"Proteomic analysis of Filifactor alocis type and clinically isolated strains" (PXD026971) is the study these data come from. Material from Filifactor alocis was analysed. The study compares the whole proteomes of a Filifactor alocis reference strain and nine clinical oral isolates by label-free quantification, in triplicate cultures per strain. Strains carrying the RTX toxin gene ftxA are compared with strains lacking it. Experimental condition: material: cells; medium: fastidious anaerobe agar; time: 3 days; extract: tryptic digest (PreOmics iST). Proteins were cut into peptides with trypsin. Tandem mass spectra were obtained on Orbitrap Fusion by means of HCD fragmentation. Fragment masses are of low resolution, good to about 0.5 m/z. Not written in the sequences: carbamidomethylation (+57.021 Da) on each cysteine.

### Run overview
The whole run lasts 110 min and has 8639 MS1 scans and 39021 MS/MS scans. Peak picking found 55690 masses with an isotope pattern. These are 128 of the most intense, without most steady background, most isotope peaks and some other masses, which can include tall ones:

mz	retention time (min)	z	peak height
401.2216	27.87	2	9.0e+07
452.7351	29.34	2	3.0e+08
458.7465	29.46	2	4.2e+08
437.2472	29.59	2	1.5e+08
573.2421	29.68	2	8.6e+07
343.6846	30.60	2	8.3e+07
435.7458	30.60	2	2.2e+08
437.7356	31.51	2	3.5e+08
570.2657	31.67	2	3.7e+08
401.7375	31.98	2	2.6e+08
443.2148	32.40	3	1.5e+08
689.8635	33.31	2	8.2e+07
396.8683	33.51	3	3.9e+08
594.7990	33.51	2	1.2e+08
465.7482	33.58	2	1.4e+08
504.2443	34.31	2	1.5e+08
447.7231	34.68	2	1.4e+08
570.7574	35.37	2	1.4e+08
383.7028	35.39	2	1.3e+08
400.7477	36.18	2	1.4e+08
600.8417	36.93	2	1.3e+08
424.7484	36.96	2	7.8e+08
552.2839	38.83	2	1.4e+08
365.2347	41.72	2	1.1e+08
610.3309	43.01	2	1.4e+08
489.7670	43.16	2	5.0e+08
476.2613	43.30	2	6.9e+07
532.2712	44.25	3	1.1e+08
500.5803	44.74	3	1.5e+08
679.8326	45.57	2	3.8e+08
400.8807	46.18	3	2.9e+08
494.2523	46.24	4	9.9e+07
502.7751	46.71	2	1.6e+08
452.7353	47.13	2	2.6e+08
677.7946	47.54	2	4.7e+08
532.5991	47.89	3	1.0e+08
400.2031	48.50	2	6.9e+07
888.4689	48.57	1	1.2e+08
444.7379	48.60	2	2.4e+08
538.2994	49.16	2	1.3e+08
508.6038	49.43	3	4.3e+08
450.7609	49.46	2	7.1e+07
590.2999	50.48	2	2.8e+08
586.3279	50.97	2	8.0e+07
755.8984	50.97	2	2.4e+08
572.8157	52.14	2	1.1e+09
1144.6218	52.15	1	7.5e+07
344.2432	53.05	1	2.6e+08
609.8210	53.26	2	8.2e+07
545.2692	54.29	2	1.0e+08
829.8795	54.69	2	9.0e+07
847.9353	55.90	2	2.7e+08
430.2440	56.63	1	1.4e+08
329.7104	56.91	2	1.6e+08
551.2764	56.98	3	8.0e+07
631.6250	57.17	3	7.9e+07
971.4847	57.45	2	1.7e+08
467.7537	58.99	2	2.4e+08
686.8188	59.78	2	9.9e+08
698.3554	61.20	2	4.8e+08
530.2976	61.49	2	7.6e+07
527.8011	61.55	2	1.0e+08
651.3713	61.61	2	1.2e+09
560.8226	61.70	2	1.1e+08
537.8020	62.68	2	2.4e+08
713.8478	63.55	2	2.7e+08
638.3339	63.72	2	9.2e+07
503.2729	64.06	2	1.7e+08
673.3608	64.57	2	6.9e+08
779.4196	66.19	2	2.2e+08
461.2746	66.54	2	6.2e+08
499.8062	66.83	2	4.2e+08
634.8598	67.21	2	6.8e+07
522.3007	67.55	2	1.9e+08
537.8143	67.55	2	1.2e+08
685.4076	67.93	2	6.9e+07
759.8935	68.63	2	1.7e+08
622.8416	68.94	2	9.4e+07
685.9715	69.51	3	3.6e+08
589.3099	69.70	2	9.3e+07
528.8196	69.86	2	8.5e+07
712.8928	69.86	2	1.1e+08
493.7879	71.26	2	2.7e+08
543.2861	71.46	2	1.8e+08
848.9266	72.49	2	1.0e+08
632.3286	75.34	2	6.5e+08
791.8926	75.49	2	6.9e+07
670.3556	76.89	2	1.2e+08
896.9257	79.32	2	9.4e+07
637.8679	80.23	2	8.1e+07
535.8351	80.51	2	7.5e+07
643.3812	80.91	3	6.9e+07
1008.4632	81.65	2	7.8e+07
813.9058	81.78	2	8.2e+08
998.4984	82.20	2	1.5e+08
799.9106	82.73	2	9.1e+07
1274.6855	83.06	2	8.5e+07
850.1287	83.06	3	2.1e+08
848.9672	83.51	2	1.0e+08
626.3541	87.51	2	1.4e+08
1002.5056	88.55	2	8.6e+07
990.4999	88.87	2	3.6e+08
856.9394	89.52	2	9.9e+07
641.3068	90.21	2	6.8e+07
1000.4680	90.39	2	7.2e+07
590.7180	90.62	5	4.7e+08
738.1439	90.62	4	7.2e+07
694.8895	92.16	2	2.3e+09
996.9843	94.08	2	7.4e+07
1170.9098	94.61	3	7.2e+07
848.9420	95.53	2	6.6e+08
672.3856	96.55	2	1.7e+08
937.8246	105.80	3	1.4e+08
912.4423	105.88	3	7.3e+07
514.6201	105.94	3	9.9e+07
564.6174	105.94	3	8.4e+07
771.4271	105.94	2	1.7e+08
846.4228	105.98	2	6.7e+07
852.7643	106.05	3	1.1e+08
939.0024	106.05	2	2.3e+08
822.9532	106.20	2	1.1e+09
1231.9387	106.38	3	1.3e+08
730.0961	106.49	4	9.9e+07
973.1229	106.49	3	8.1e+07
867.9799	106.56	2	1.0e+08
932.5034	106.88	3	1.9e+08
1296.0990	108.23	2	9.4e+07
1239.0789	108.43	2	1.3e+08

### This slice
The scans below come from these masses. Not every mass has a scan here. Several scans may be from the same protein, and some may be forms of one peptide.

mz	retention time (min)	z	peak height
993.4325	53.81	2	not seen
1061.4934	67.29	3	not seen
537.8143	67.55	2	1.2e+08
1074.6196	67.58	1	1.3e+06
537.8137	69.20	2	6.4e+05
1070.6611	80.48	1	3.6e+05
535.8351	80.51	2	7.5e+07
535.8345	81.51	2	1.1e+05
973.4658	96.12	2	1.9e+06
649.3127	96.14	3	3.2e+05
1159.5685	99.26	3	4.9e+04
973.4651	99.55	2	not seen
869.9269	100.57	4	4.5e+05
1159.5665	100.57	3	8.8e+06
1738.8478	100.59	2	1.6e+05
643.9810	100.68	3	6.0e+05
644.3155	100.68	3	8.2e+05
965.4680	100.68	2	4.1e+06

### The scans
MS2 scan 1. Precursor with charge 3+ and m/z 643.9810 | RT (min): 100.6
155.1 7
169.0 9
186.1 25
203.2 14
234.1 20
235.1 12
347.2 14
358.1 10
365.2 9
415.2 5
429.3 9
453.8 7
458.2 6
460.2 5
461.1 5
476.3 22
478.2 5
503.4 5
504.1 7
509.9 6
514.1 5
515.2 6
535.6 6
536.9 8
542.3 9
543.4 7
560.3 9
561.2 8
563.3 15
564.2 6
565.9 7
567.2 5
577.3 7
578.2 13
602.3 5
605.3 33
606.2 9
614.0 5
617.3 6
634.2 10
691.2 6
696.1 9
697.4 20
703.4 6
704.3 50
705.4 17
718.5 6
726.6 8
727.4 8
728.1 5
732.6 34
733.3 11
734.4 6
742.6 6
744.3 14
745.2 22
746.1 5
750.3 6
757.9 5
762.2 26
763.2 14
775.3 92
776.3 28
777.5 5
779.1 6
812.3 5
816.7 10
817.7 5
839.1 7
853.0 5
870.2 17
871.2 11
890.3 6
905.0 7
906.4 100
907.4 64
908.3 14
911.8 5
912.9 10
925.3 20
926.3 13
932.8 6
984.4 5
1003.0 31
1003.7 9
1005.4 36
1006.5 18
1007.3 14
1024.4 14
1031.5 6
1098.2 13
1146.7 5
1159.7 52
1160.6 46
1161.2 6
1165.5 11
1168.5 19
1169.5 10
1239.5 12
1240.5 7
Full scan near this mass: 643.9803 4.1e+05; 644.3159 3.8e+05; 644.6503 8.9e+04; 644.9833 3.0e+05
Ranking: {"GQGGDYLAYVMAVEELSK": 0.99}
Interpreted peaks:
234.1 y2
347.2 y3
476.3 y4
605.3 y5
704.3 y6
775.3 y7
906.4 y8
1005.4 y9
503.4 y9²⁺
1168.5 y10
1239.5 y11
186.1 b2
415.2 b5
691.2 b7
762.2 b8
925.3 b9
1024.4 b10
458.2 y4-H2O
169.0 b2-NH3
744.3 b8-H2O
745.2 b8-NH3
578.2 b6 or b11²⁺
606.2 y5 13C
705.4 y6 13C
746.1 b8-NH3 13C
763.2 b8 13C
776.3 y7 13C
907.4 y8 13C
926.3 b9 13C
1006.5 y9 13C
1169.5 y10 13C
1240.5 y11 13C

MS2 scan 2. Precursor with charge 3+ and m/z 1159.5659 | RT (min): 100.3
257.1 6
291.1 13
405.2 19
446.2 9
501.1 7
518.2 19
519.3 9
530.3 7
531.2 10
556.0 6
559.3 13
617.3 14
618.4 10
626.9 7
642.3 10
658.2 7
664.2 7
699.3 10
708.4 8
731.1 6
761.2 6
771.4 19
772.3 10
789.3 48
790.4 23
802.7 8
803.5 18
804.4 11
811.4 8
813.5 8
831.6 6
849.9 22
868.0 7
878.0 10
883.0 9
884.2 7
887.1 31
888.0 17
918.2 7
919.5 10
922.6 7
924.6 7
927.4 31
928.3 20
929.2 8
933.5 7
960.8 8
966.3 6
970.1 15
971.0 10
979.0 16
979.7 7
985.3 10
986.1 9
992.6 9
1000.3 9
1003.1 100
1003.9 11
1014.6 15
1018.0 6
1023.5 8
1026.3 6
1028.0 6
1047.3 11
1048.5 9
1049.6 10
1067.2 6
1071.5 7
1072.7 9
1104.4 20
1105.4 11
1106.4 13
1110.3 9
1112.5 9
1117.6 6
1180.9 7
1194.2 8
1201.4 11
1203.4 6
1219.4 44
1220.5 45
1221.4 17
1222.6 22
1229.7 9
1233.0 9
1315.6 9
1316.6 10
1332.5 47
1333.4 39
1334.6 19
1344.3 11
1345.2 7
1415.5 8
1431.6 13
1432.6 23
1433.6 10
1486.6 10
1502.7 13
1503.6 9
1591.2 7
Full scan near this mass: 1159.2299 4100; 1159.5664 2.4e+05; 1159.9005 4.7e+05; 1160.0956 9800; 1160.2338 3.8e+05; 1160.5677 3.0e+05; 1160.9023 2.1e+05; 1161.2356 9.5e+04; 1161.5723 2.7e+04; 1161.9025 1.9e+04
Ranking: {"LGAFGLTEPNAGTDAAGQTTTAVLDGDEWVLNGSK": 0.99}
Interpreted peaks:
291.1 y3
405.2 y4
518.2 y5
617.3 y6
803.5 y7
1047.3 y9
1104.4 y10
1219.4 y11
1332.5 y12
1431.6 y13
1502.7 y14
1067.2 y21²⁺
1203.4 y24²⁺
446.2 b5
559.3 b6
789.3 b8
1000.3 b10
1071.5 b11
1415.5 b15
1486.6 b16
887.1 b19²⁺
1023.5 b22²⁺
501.1 y5-NH3
1201.4 y11-H2O
642.3 b7-H2O
771.4 b8-H2O
878.0 b19-H2O²⁺
979.0 b21-H2O²⁺
1014.6 b22-H2O²⁺
531.2 a6
1316.6 a14
790.4 b8 13C
804.4 y7 13C
1048.5 y9 13C
1105.4 y10 13C
1333.4 y12 13C
1503.6 y14 13C

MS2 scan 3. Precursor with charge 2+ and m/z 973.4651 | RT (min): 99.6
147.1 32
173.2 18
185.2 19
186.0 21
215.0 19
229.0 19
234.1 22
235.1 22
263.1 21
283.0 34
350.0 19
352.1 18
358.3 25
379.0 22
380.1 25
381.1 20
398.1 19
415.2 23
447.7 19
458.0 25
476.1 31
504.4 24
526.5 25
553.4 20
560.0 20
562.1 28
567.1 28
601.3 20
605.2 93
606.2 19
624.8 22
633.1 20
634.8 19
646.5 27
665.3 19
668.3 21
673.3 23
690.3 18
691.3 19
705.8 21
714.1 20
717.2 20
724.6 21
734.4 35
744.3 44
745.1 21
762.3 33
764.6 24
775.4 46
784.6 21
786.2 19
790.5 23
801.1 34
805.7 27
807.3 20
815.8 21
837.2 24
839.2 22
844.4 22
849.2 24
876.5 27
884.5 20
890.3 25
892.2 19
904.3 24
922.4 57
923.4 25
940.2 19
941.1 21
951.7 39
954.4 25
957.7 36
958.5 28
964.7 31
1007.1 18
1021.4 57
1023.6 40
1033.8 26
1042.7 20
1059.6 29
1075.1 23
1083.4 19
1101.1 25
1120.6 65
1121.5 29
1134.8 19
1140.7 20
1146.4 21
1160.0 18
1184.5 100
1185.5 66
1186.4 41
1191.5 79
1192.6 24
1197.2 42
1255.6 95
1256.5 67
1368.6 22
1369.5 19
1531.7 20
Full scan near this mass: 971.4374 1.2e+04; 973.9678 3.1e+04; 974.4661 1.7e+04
Relative to scan 1, this peptide measures about 15.99 Da heavier. Recurring here: scan 1's b2, b5, b7, b8, y2, y4, y5 and y7. Moved by the same mass: that scan's y8 to 922.4, y9 to 1021.4, y10 to 1184.5, y11 to 1255.6.
Ranking: {"GQGGDYLAYVM[+15.9949]AVEELSK": 0.99}
Interpreted peaks:
147.1 y1
234.1 y2
476.1 y4
605.2 y5
775.4 y7
922.4 y8
1021.4 y9
1184.5 y10
1255.6 y11
1368.6 y12
1531.7 y13
186.0 b2
415.2 b5
691.3 b7
762.3 b8
283.0 b4-NH3
398.1 b5-NH3
673.3 b7-H2O
744.3 b8-H2O
215.0 a3
964.7 precursor-H2O²⁺
606.2 y5 13C
745.1 b8-H2O 13C
923.4 y8 13C
1185.5 y10 13C
1256.5 y11 13C
1369.5 y12 13C

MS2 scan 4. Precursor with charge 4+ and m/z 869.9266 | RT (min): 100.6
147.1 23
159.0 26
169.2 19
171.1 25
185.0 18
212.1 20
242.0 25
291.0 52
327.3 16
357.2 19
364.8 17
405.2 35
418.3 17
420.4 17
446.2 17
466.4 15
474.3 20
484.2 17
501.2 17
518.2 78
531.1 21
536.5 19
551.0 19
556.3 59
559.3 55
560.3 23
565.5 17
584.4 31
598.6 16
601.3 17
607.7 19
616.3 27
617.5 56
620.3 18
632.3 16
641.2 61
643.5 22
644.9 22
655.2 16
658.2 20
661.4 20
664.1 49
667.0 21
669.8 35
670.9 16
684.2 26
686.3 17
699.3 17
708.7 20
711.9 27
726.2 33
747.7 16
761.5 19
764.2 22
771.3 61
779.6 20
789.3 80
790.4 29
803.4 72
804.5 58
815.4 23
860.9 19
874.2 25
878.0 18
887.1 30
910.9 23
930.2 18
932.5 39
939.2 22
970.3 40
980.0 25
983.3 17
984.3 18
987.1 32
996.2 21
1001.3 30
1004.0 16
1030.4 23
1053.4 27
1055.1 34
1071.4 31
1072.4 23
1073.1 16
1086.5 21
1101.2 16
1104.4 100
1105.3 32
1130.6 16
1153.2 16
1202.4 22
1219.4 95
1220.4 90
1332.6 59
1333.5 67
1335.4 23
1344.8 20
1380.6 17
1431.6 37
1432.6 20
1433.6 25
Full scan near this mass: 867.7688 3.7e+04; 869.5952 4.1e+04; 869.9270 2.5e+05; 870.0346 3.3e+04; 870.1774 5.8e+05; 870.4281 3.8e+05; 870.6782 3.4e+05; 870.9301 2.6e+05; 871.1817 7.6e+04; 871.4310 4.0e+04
The same neutral mass as scan 2, at another charge and at about the same time. The peaks in common include scan 2's y4, y5, y6, y7, y10, y11, y12 and y13.
Ranking: {"LGAFGLTEPNAGTDAAGQTTTAVLDGDEWVLNGSK": 0.99}
Interpreted peaks:
147.1 y1
291.0 y3
405.2 y4
518.2 y5
617.5 y6
803.4 y7
932.5 y8
1104.4 y10
1219.4 y11
1332.6 y12
667.0 y12²⁺
1431.6 y13
996.2 y19²⁺
1344.8 y27²⁺
171.1 b2
242.0 b3
446.2 b5
559.3 b6
789.3 b8
1071.4 b11
887.1 b19²⁺
1073.1 b23²⁺
1030.4 y9-NH3
1086.5 y10-H2O
771.3 b8-H2O
878.0 b19-H2O²⁺
159.0 imm. W
560.3 b6 13C
790.4 b8 13C
1072.4 b11 13C
1105.3 y10 13C
1220.4 y11 13C
1432.6 y13 13C

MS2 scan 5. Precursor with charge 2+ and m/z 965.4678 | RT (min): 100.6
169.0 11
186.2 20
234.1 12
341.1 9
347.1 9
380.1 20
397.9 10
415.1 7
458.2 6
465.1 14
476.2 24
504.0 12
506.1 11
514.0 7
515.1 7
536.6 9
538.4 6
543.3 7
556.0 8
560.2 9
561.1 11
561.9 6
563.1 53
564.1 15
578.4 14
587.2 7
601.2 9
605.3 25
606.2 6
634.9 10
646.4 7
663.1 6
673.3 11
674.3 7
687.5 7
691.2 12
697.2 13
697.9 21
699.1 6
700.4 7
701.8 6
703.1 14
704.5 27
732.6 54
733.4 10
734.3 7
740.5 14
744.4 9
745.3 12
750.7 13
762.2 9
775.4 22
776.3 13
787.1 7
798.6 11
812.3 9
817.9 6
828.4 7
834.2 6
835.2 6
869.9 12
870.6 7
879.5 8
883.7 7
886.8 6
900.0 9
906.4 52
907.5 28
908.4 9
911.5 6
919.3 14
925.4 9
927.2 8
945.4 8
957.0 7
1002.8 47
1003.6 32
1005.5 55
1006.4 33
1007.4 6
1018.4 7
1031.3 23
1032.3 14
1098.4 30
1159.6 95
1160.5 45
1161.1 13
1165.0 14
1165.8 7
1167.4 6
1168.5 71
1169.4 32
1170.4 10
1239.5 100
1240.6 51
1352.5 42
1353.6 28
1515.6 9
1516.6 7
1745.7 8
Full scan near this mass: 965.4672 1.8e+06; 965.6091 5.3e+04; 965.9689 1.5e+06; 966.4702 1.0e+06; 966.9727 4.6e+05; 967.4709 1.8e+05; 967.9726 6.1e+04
Same neutral mass as scan 1, in a different charge state and at about the same time. The peaks in common include that scan's y4, y5, y6, y7, y8, y9, y10 and y11.
Ranking: {"GQGGDYLAYVMAVEELSK": 0.99}
Interpreted peaks:
234.1 y2
347.1 y3
476.2 y4
605.3 y5
704.5 y6
775.4 y7
906.4 y8
1005.5 y9
1168.5 y10
1239.5 y11
1352.5 y12
1515.6 y13
186.2 b2
415.1 b5
578.4 b6
691.2 b7
762.2 b8
925.4 b9
458.2 y4-H2O
587.2 y5-H2O
169.0 b2-NH3
397.9 b5-NH3
560.2 b6-H2O
561.1 b6-NH3
673.3 b7-H2O
744.4 b8-H2O
745.3 b8-NH3
606.2 y5 13C
776.3 y7 13C
907.5 y8 13C
1006.4 y9 13C
1169.4 y10 13C
1240.6 y11 13C
1353.6 y12 13C
1516.6 y13 13C

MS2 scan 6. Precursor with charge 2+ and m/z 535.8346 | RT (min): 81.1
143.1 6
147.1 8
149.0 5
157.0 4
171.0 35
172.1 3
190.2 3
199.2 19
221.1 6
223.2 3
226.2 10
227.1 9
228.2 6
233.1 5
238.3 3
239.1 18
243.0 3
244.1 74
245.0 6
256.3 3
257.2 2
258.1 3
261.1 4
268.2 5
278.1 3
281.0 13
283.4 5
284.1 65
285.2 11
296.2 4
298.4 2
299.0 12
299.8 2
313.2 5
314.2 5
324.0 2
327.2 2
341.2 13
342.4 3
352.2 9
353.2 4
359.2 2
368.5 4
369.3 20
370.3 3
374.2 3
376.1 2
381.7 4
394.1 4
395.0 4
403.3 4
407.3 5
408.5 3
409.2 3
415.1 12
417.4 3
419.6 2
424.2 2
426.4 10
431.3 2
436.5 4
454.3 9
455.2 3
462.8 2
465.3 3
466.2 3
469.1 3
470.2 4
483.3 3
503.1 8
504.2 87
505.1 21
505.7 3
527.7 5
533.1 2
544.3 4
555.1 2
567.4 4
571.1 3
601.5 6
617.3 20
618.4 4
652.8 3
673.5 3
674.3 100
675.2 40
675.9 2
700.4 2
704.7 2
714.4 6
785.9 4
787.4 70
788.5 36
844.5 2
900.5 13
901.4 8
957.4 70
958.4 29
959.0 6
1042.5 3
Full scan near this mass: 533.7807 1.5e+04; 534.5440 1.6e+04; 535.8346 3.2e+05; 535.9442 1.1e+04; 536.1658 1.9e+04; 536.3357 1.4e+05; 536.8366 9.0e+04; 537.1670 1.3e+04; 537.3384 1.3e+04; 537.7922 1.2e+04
Ranking: {"IGLLGIPYPK": 0.99}
Interpreted peaks:
147.1 y1
244.1 y2
407.3 y3
504.2 y4
617.3 y5
674.3 y6
787.4 y7
900.5 y8
957.4 y9
171.0 b2
284.1 b3
454.3 b5
567.4 b6
226.2 y2-H2O
143.1 a2
369.3 a4
455.2 b5 13C
505.1 y4 13C
618.4 y5 13C
675.2 y6 13C
788.5 y7 13C
901.4 y8 13C
958.4 y9 13C

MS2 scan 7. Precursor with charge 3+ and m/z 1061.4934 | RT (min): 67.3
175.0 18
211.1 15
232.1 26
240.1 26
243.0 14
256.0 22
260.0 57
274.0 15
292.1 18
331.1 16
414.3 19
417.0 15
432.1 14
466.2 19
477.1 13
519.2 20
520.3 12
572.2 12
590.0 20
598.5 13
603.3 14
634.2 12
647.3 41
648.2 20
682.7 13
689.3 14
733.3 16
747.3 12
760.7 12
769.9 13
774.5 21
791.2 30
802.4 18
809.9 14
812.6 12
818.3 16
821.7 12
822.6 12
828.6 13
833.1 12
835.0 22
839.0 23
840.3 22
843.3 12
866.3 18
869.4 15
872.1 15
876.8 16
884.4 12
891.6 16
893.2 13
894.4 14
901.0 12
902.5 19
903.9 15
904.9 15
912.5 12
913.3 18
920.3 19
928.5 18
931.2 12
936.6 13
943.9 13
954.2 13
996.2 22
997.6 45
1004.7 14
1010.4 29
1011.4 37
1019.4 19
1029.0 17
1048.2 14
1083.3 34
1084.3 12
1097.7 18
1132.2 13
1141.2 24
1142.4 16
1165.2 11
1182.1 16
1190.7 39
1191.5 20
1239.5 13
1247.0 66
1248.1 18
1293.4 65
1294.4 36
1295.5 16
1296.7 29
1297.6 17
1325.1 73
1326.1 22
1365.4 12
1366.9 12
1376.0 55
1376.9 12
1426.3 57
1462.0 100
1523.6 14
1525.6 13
Ranking: {"VCATTGVIVSAHTSLCCAPIYENGTDEQK selected as M+1": 0.99}
Interpreted peaks:
519.2 y4
791.2 y7
920.3 y8
1083.3 y9
1293.4 y11
647.3 y11²⁺
1097.7 y19²⁺
1141.2 y20²⁺
1190.7 y21²⁺
1247.0 y22²⁺
1296.7 y23²⁺
1325.1 y24²⁺
1376.0 y25²⁺
1426.3 y26²⁺
1462.0 y27²⁺
260.0 b2
331.1 b3
432.1 b4
590.0 b6
689.3 b7
802.4 b8
572.2 b6-H2O
232.1 a2
1084.3 y9 13C
1294.4 y11 13C

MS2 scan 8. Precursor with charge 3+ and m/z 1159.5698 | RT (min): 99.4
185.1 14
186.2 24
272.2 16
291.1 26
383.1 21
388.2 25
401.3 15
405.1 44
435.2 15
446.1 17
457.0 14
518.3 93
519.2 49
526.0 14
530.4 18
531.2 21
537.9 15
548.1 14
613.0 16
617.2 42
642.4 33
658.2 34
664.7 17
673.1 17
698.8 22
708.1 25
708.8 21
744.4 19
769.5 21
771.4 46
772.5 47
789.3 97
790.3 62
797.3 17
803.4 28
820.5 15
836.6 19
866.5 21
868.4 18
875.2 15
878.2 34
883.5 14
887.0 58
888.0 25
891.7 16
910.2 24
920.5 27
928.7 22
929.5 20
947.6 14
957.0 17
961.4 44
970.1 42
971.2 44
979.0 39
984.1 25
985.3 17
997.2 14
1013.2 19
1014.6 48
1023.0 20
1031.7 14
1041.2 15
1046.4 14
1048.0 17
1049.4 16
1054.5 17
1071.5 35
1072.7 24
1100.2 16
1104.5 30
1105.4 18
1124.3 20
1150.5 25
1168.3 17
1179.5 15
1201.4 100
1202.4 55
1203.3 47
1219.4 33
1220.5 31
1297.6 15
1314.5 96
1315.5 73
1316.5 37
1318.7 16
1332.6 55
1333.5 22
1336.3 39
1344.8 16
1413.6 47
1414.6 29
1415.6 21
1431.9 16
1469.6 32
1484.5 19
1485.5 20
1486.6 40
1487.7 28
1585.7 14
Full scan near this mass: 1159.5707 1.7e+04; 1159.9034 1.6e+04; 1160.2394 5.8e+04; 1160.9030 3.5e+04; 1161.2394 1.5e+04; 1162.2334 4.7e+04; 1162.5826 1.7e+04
The same neutral mass as scan 4, in a different charge state. Shared peaks include that scan's y4, y5, y6, y7, y10, y11, y12 and y27²⁺.
Ranking: {"LGAFGLTEPNAGTDAAGQTTTAVLDGDEWVLNGSK": 0.99}
Interpreted peaks:
291.1 y3
405.1 y4
518.3 y5
617.2 y6
803.4 y7
1104.5 y10
1219.4 y11
1332.6 y12
1031.7 y20²⁺
1124.3 y22²⁺
1344.8 y27²⁺
446.1 b5
789.3 b8
1071.5 b11
1486.6 b16
772.5 b17²⁺
836.6 b18²⁺
887.0 b19²⁺
388.2 y4-NH3
1585.7 y15-H2O
868.4 b9-H2O
1054.5 b11-NH3
979.0 b21-H2O²⁺
1014.6 b22-H2O²⁺
790.3 b8 13C
1072.7 b11 13C
1105.4 y10 13C
1220.5 y11 13C
1333.5 y12 13C
1487.7 b16 13C

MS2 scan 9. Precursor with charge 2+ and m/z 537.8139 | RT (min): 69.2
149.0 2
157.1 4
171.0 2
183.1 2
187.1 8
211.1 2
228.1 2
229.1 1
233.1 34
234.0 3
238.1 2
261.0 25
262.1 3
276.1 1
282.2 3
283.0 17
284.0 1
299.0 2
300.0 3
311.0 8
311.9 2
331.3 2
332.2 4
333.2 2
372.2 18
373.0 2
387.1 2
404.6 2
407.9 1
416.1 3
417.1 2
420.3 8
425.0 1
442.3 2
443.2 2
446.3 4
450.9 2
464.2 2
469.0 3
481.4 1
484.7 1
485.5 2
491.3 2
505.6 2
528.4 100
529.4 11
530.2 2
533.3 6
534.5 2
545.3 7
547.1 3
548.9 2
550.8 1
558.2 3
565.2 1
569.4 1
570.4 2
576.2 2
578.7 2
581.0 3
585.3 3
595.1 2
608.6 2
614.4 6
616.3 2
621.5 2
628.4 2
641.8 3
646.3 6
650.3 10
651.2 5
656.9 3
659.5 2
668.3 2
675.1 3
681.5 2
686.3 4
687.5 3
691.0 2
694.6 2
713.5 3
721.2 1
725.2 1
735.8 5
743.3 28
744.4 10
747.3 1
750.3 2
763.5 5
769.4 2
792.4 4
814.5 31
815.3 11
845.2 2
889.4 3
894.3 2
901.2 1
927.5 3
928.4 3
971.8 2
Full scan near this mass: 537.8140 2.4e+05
Ranking: {"FLAPLISGEK": 0.99}
Interpreted peaks:
420.3 y4
533.3 y5
646.3 y6
743.3 y7
372.2 y7²⁺
814.5 y8
927.5 y9
464.2 y9²⁺
261.0 b2
332.2 b3
628.4 y6-H2O
233.1 a2
528.4 precursor-H2O²⁺
744.4 y7 13C
815.3 y8 13C

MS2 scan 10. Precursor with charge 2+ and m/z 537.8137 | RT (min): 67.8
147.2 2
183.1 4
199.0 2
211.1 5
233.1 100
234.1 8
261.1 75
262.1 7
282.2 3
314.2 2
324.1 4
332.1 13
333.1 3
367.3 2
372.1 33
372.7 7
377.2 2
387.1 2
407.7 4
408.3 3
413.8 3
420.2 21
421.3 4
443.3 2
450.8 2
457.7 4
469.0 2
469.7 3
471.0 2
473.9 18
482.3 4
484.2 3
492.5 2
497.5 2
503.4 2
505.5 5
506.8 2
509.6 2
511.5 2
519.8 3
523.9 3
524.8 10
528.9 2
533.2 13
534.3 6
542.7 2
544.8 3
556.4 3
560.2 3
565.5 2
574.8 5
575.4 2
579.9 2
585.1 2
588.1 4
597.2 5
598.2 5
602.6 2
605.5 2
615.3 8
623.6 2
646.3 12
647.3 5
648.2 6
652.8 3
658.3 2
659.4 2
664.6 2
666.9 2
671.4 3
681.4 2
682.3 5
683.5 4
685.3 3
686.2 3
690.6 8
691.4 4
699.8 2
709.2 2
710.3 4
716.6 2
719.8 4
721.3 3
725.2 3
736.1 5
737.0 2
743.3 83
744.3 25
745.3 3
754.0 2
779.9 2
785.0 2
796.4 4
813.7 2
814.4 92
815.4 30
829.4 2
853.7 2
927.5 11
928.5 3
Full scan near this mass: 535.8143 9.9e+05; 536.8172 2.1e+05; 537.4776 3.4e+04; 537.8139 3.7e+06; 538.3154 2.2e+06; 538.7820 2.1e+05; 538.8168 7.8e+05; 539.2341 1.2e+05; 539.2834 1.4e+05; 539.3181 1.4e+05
The same precursor as scan 9. The peaks in common include that scan's b3, y4, y5, y6, y7, y7²⁺, y8 and y9.
Ranking: {"FLAPLISGEK": 0.99}
Interpreted peaks:
147.2 y1
333.1 y3
420.2 y4
533.2 y5
646.3 y6
743.3 y7
372.1 y7²⁺
814.4 y8
927.5 y9
261.1 b2
332.1 b3
796.4 y8-H2O
314.2 b3-H2O
233.1 a2
421.3 y4 13C
534.3 y5 13C
647.3 y6 13C
744.3 y7 13C
815.4 y8 13C

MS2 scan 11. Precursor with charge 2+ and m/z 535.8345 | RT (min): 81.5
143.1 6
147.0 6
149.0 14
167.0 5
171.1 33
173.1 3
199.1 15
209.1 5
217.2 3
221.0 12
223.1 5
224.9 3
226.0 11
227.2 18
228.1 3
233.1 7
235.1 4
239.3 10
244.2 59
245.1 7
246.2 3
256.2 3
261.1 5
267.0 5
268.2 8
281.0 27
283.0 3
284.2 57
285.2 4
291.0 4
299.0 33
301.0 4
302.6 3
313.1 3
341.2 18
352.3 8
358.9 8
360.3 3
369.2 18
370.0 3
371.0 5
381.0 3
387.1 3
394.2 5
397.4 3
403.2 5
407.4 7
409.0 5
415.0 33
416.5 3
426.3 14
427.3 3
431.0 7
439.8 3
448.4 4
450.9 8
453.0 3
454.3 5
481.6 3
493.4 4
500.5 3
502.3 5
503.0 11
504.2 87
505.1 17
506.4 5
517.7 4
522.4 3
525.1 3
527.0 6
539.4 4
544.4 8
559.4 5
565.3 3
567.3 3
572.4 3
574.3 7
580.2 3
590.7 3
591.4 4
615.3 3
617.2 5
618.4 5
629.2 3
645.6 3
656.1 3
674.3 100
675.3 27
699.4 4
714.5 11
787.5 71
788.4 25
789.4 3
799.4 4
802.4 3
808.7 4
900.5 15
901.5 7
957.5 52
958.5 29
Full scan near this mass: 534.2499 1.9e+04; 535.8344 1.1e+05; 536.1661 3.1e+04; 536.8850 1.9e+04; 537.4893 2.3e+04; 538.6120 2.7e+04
Same precursor as scan 6 and at about the same time. Shared peaks include scan 6's b6, y1, y2, y4, y6, y7, y8 and y9.
Ranking: {"IGLLGIPYPK": 0.99}
Interpreted peaks:
147.0 y1
244.2 y2
504.2 y4
674.3 y6
787.5 y7
900.5 y8
957.5 y9
171.1 b2
284.2 b3
454.3 b5
567.3 b6
226.0 y2-H2O
227.2 y2-NH3
143.1 a2
256.2 a3
369.2 a4
426.3 a5
505.1 y4 13C
675.3 y6 13C
788.4 y7 13C
901.5 y8 13C
958.5 y9 13C

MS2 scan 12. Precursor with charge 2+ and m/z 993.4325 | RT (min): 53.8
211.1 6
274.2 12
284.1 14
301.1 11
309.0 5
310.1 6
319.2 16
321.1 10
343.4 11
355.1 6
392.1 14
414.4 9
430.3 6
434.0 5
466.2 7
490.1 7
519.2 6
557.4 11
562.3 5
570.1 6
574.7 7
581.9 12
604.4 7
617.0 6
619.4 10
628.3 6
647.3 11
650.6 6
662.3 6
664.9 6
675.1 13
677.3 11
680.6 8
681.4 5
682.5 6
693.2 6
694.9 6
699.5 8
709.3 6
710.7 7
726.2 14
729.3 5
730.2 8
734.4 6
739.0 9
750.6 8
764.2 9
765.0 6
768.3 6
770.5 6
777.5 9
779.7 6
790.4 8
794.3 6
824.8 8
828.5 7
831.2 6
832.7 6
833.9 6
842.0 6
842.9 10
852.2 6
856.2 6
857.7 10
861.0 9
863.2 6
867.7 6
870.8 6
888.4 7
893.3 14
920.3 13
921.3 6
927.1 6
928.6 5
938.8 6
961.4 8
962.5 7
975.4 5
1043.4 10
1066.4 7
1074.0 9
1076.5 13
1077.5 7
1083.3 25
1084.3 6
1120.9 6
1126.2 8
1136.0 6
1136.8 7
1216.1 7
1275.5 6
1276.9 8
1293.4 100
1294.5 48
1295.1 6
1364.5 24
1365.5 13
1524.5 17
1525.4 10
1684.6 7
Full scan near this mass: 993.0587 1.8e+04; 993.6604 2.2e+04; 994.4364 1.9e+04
Ranking: {"TSLCCAPIYENGTDEQK": 0.99}
Interpreted peaks:
519.2 y4
677.3 y6
920.3 y8
1083.3 y9
1293.4 y11
647.3 y11²⁺
1364.5 y12
1524.5 y13
1684.6 y14
842.9 y14²⁺
693.2 b6
790.4 b7
1066.4 b9
1275.5 y11-H2O
284.1 b3-H2O
675.1 b6-H2O
274.2 a3
921.3 y8 13C
1084.3 y9 13C
1294.5 y11 13C
1365.5 y12 13C
1525.4 y13 13C

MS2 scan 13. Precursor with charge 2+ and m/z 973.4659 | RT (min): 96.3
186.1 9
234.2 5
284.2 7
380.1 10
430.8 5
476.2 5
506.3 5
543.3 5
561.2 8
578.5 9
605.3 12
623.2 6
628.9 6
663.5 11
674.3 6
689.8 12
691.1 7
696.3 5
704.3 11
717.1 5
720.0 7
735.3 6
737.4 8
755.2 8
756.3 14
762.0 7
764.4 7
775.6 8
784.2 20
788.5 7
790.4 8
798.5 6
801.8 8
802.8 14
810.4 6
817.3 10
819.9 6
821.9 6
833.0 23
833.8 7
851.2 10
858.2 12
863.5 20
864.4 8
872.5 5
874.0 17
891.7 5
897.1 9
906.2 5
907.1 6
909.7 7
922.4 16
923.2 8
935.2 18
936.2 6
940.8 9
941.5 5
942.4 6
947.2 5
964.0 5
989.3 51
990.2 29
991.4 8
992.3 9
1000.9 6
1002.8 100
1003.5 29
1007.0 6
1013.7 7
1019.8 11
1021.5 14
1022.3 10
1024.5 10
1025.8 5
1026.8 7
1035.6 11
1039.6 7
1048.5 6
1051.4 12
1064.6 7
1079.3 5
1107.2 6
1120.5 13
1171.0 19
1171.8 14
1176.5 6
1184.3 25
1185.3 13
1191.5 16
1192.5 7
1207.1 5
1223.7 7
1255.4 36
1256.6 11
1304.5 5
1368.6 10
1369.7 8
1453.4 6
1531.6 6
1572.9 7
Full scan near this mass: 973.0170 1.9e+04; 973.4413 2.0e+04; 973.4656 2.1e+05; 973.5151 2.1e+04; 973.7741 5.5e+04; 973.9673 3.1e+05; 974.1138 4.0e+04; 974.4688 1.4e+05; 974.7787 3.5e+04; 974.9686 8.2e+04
The same precursor as scan 3, but 3 min earlier. The peaks in common include scan 3's y5, y7, y8, y9, y10, y11, y12 and y13.
Ranking: {"GQGGDYLAYVM[+15.9949]AVEELSK": 0.99}
Interpreted peaks:
234.2 y2
476.2 y4
605.3 y5
704.3 y6
775.6 y7
922.4 y8
1021.5 y9
1184.3 y10
1255.4 y11
1368.6 y12
1531.6 y13
186.1 b2
691.1 b7
1024.5 b10
1003.5 y9-H2O
561.2 b6-NH3
674.3 b7-NH3
1453.4 b14-NH3
923.2 y8 13C
1022.3 y9 13C
1185.3 y10 13C
1256.6 y11 13C
1369.7 y12 13C

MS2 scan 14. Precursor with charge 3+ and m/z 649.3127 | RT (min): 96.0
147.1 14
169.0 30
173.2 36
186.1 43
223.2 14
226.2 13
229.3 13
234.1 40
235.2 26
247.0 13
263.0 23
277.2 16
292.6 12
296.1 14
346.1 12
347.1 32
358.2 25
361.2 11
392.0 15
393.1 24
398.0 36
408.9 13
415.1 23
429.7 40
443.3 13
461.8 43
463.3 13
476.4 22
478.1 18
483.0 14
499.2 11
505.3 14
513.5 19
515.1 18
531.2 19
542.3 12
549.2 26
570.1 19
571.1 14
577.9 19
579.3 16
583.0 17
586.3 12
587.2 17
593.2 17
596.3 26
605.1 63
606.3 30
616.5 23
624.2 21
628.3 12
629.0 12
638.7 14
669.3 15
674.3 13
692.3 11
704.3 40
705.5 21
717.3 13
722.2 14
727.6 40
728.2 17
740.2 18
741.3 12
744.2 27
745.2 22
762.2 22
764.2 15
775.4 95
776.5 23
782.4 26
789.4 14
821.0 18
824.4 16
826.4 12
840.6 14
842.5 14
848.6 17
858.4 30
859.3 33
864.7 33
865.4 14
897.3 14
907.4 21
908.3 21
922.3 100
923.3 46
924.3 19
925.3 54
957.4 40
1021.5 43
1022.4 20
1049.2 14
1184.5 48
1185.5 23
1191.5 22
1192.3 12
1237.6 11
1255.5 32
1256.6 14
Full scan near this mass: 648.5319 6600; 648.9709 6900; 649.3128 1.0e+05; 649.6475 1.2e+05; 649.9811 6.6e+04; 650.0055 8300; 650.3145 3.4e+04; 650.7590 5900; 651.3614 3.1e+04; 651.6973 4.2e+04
The same neutral mass as scan 3, in a different charge state, but 4 min earlier. Recurring here: that scan's y1, y2, y5, y7, y8, y9, y10 and y11.
Ranking: {"GQGGDYLAYVM[+15.9949]AVEELSK": 0.99}
Interpreted peaks:
147.1 y1
234.1 y2
347.1 y3
605.1 y5
704.3 y6
775.4 y7
922.3 y8
461.8 y8²⁺
1021.5 y9
1184.5 y10
593.2 y10²⁺
1255.5 y11
628.3 y11²⁺
186.1 b2
415.1 b5
762.2 b8
925.3 b9
463.3 b9²⁺
586.3 b11²⁺
169.0 b2-NH3
398.0 b5-NH3
744.2 b8-H2O
705.5 y6 13C
776.5 y7 13C
923.3 y8 13C
1022.4 y9 13C
1185.5 y10 13C
1256.6 y11 13C

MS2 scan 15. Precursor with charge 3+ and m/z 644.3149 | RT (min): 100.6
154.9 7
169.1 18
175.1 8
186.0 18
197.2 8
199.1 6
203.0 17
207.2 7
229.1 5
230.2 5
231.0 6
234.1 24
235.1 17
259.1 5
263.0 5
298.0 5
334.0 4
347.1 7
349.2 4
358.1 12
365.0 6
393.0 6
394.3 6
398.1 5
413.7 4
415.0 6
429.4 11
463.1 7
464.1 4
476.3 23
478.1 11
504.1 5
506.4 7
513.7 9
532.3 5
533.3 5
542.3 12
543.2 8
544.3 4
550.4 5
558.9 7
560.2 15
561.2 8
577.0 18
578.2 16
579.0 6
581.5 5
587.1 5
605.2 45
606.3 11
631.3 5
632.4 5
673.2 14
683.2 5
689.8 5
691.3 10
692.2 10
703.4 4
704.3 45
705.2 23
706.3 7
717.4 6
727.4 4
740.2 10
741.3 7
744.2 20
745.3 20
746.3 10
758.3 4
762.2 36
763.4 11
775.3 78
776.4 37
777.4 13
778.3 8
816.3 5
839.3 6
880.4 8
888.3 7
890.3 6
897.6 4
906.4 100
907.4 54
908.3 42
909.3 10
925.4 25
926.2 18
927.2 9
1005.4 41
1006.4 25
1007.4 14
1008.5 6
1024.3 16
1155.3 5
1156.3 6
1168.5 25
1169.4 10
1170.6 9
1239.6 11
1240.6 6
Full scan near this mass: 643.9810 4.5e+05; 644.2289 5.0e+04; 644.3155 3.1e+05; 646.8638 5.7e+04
Ranking: {"GQGGDYLAYVMAVEELSK selected as M+1": 0.99}
Interpreted peaks:
234.1 y2
347.1 y3
476.3 y4
605.2 y5
704.3 y6
775.3 y7
906.4 y8
1005.4 y9
1168.5 y10
1239.6 y11
186.0 b2
415.0 b5
691.3 b7
762.2 b8
925.4 b9
1024.3 b10
888.3 y8-H2O
169.1 b2-NH3
398.1 b5-NH3
560.2 b6-H2O
673.2 b7-H2O
744.2 b8-H2O
745.3 b8-NH3
561.2 b6-H2O 13C
606.3 y5 13C
705.2 y6 13C
746.3 b8-NH3 13C
763.4 b8 13C
776.4 y7 13C
907.4 y8 13C
926.2 b9 13C
1169.4 y10 13C
1240.6 y11 13C

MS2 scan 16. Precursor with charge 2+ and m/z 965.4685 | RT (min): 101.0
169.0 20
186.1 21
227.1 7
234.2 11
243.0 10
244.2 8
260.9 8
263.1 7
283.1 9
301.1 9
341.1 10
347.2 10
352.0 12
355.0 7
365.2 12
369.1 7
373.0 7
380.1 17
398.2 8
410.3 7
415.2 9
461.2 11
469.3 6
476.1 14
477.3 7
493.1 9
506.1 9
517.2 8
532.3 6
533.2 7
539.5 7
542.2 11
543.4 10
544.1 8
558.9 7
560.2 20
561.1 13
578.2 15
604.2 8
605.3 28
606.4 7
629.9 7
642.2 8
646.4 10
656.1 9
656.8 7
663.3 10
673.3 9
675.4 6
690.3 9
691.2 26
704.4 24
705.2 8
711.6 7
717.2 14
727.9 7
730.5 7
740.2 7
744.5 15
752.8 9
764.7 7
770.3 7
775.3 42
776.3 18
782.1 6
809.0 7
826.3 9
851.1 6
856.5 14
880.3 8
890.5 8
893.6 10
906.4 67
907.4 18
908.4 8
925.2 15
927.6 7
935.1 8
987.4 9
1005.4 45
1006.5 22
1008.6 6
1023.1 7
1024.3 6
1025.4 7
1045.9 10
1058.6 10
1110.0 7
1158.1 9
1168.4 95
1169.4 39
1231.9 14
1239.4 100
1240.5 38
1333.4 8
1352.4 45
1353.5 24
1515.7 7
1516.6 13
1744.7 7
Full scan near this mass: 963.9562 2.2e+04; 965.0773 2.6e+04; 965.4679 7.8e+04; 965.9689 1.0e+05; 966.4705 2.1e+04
The same neutral mass as scan 1, in a different charge state and at about the same time. The peaks in common include that scan's y4, y5, y6, y7, y8, y9, y10 and y11.
Ranking: {"GQGGDYLAYVMAVEELSK": 0.99}
Interpreted peaks:
234.2 y2
347.2 y3
476.1 y4
605.3 y5
704.4 y6
775.3 y7
906.4 y8
1005.4 y9
1168.4 y10
1239.4 y11
1352.4 y12
1515.7 y13
1744.7 y16
186.1 b2
243.0 b3
415.2 b5
578.2 b6
691.2 b7
925.2 b9
1024.3 b10
987.4 y9-H2O
169.0 b2-NH3
283.1 b4-NH3
398.2 b5-NH3
560.2 b6-H2O
673.3 b7-H2O
663.3 a7
606.4 y5 13C
705.2 y6 13C
776.3 y7 13C
907.4 y8 13C
1006.5 y9 13C
1169.4 y10 13C
1240.5 y11 13C
1353.5 y12 13C

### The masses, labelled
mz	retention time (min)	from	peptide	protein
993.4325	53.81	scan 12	TSLCCAPIYENGTDEQK	Acyl-CoA dehydrogenase, C-terminal domain protein (D6GPX1)
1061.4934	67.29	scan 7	VCATTGVIVSAHTSLCCAPIYENGTDEQK selected as M+1	Acyl-CoA dehydrogenase, C-terminal domain protein (D6GPX1)
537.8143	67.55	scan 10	FLAPLISGEK	Acyl-CoA dehydrogenase, C-terminal domain protein (D6GPX1)
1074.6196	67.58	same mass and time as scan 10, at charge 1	FLAPLISGEK	Acyl-CoA dehydrogenase, C-terminal domain protein (D6GPX1)
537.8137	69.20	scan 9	FLAPLISGEK	Acyl-CoA dehydrogenase, C-terminal domain protein (D6GPX1)
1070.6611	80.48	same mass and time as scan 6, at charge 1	IGLLGIPYPK	Acyl-CoA dehydrogenase, C-terminal domain protein (D6GPX1)
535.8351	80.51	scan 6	IGLLGIPYPK	Acyl-CoA dehydrogenase, C-terminal domain protein (D6GPX1)
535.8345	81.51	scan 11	IGLLGIPYPK	Acyl-CoA dehydrogenase, C-terminal domain protein (D6GPX1)
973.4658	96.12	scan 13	GQGGDYLAYVM[+15.9949]AVEELSK	Acyl-CoA dehydrogenase, C-terminal domain protein (D6GPX1)
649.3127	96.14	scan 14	GQGGDYLAYVM[+15.9949]AVEELSK	Acyl-CoA dehydrogenase, C-terminal domain protein (D6GPX1)
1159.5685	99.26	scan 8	LGAFGLTEPNAGTDAAGQTTTAVLDGDEWVLNGSK	Acyl-CoA dehydrogenase, C-terminal domain protein (D6GPX1)
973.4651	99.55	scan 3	GQGGDYLAYVM[+15.9949]AVEELSK	Acyl-CoA dehydrogenase, C-terminal domain protein (D6GPX1)
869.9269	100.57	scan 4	LGAFGLTEPNAGTDAAGQTTTAVLDGDEWVLNGSK	Acyl-CoA dehydrogenase, C-terminal domain protein (D6GPX1)
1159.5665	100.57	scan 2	LGAFGLTEPNAGTDAAGQTTTAVLDGDEWVLNGSK	Acyl-CoA dehydrogenase, C-terminal domain protein (D6GPX1)
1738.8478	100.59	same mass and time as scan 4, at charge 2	LGAFGLTEPNAGTDAAGQTTTAVLDGDEWVLNGSK	Acyl-CoA dehydrogenase, C-terminal domain protein (D6GPX1)
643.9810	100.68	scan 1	GQGGDYLAYVMAVEELSK	Acyl-CoA dehydrogenase, C-terminal domain protein (D6GPX1)
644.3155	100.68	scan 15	GQGGDYLAYVMAVEELSK selected as M+1	Acyl-CoA dehydrogenase, C-terminal domain protein (D6GPX1)
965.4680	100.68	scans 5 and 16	GQGGDYLAYVMAVEELSK	Acyl-CoA dehydrogenase, C-terminal domain protein (D6GPX1)

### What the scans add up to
- Scans 1, 2, 3, 4, 5, 6, 7, 8, 9, 10, 11, 12, 13, 14, 15 and 16: 6 peptides of Acyl-CoA dehydrogenase, C-terminal domain protein (HMPREF0389_00744, D6GPX1). These scans cover residues 48-57, 61-107 and 110-154 of its 379 residues.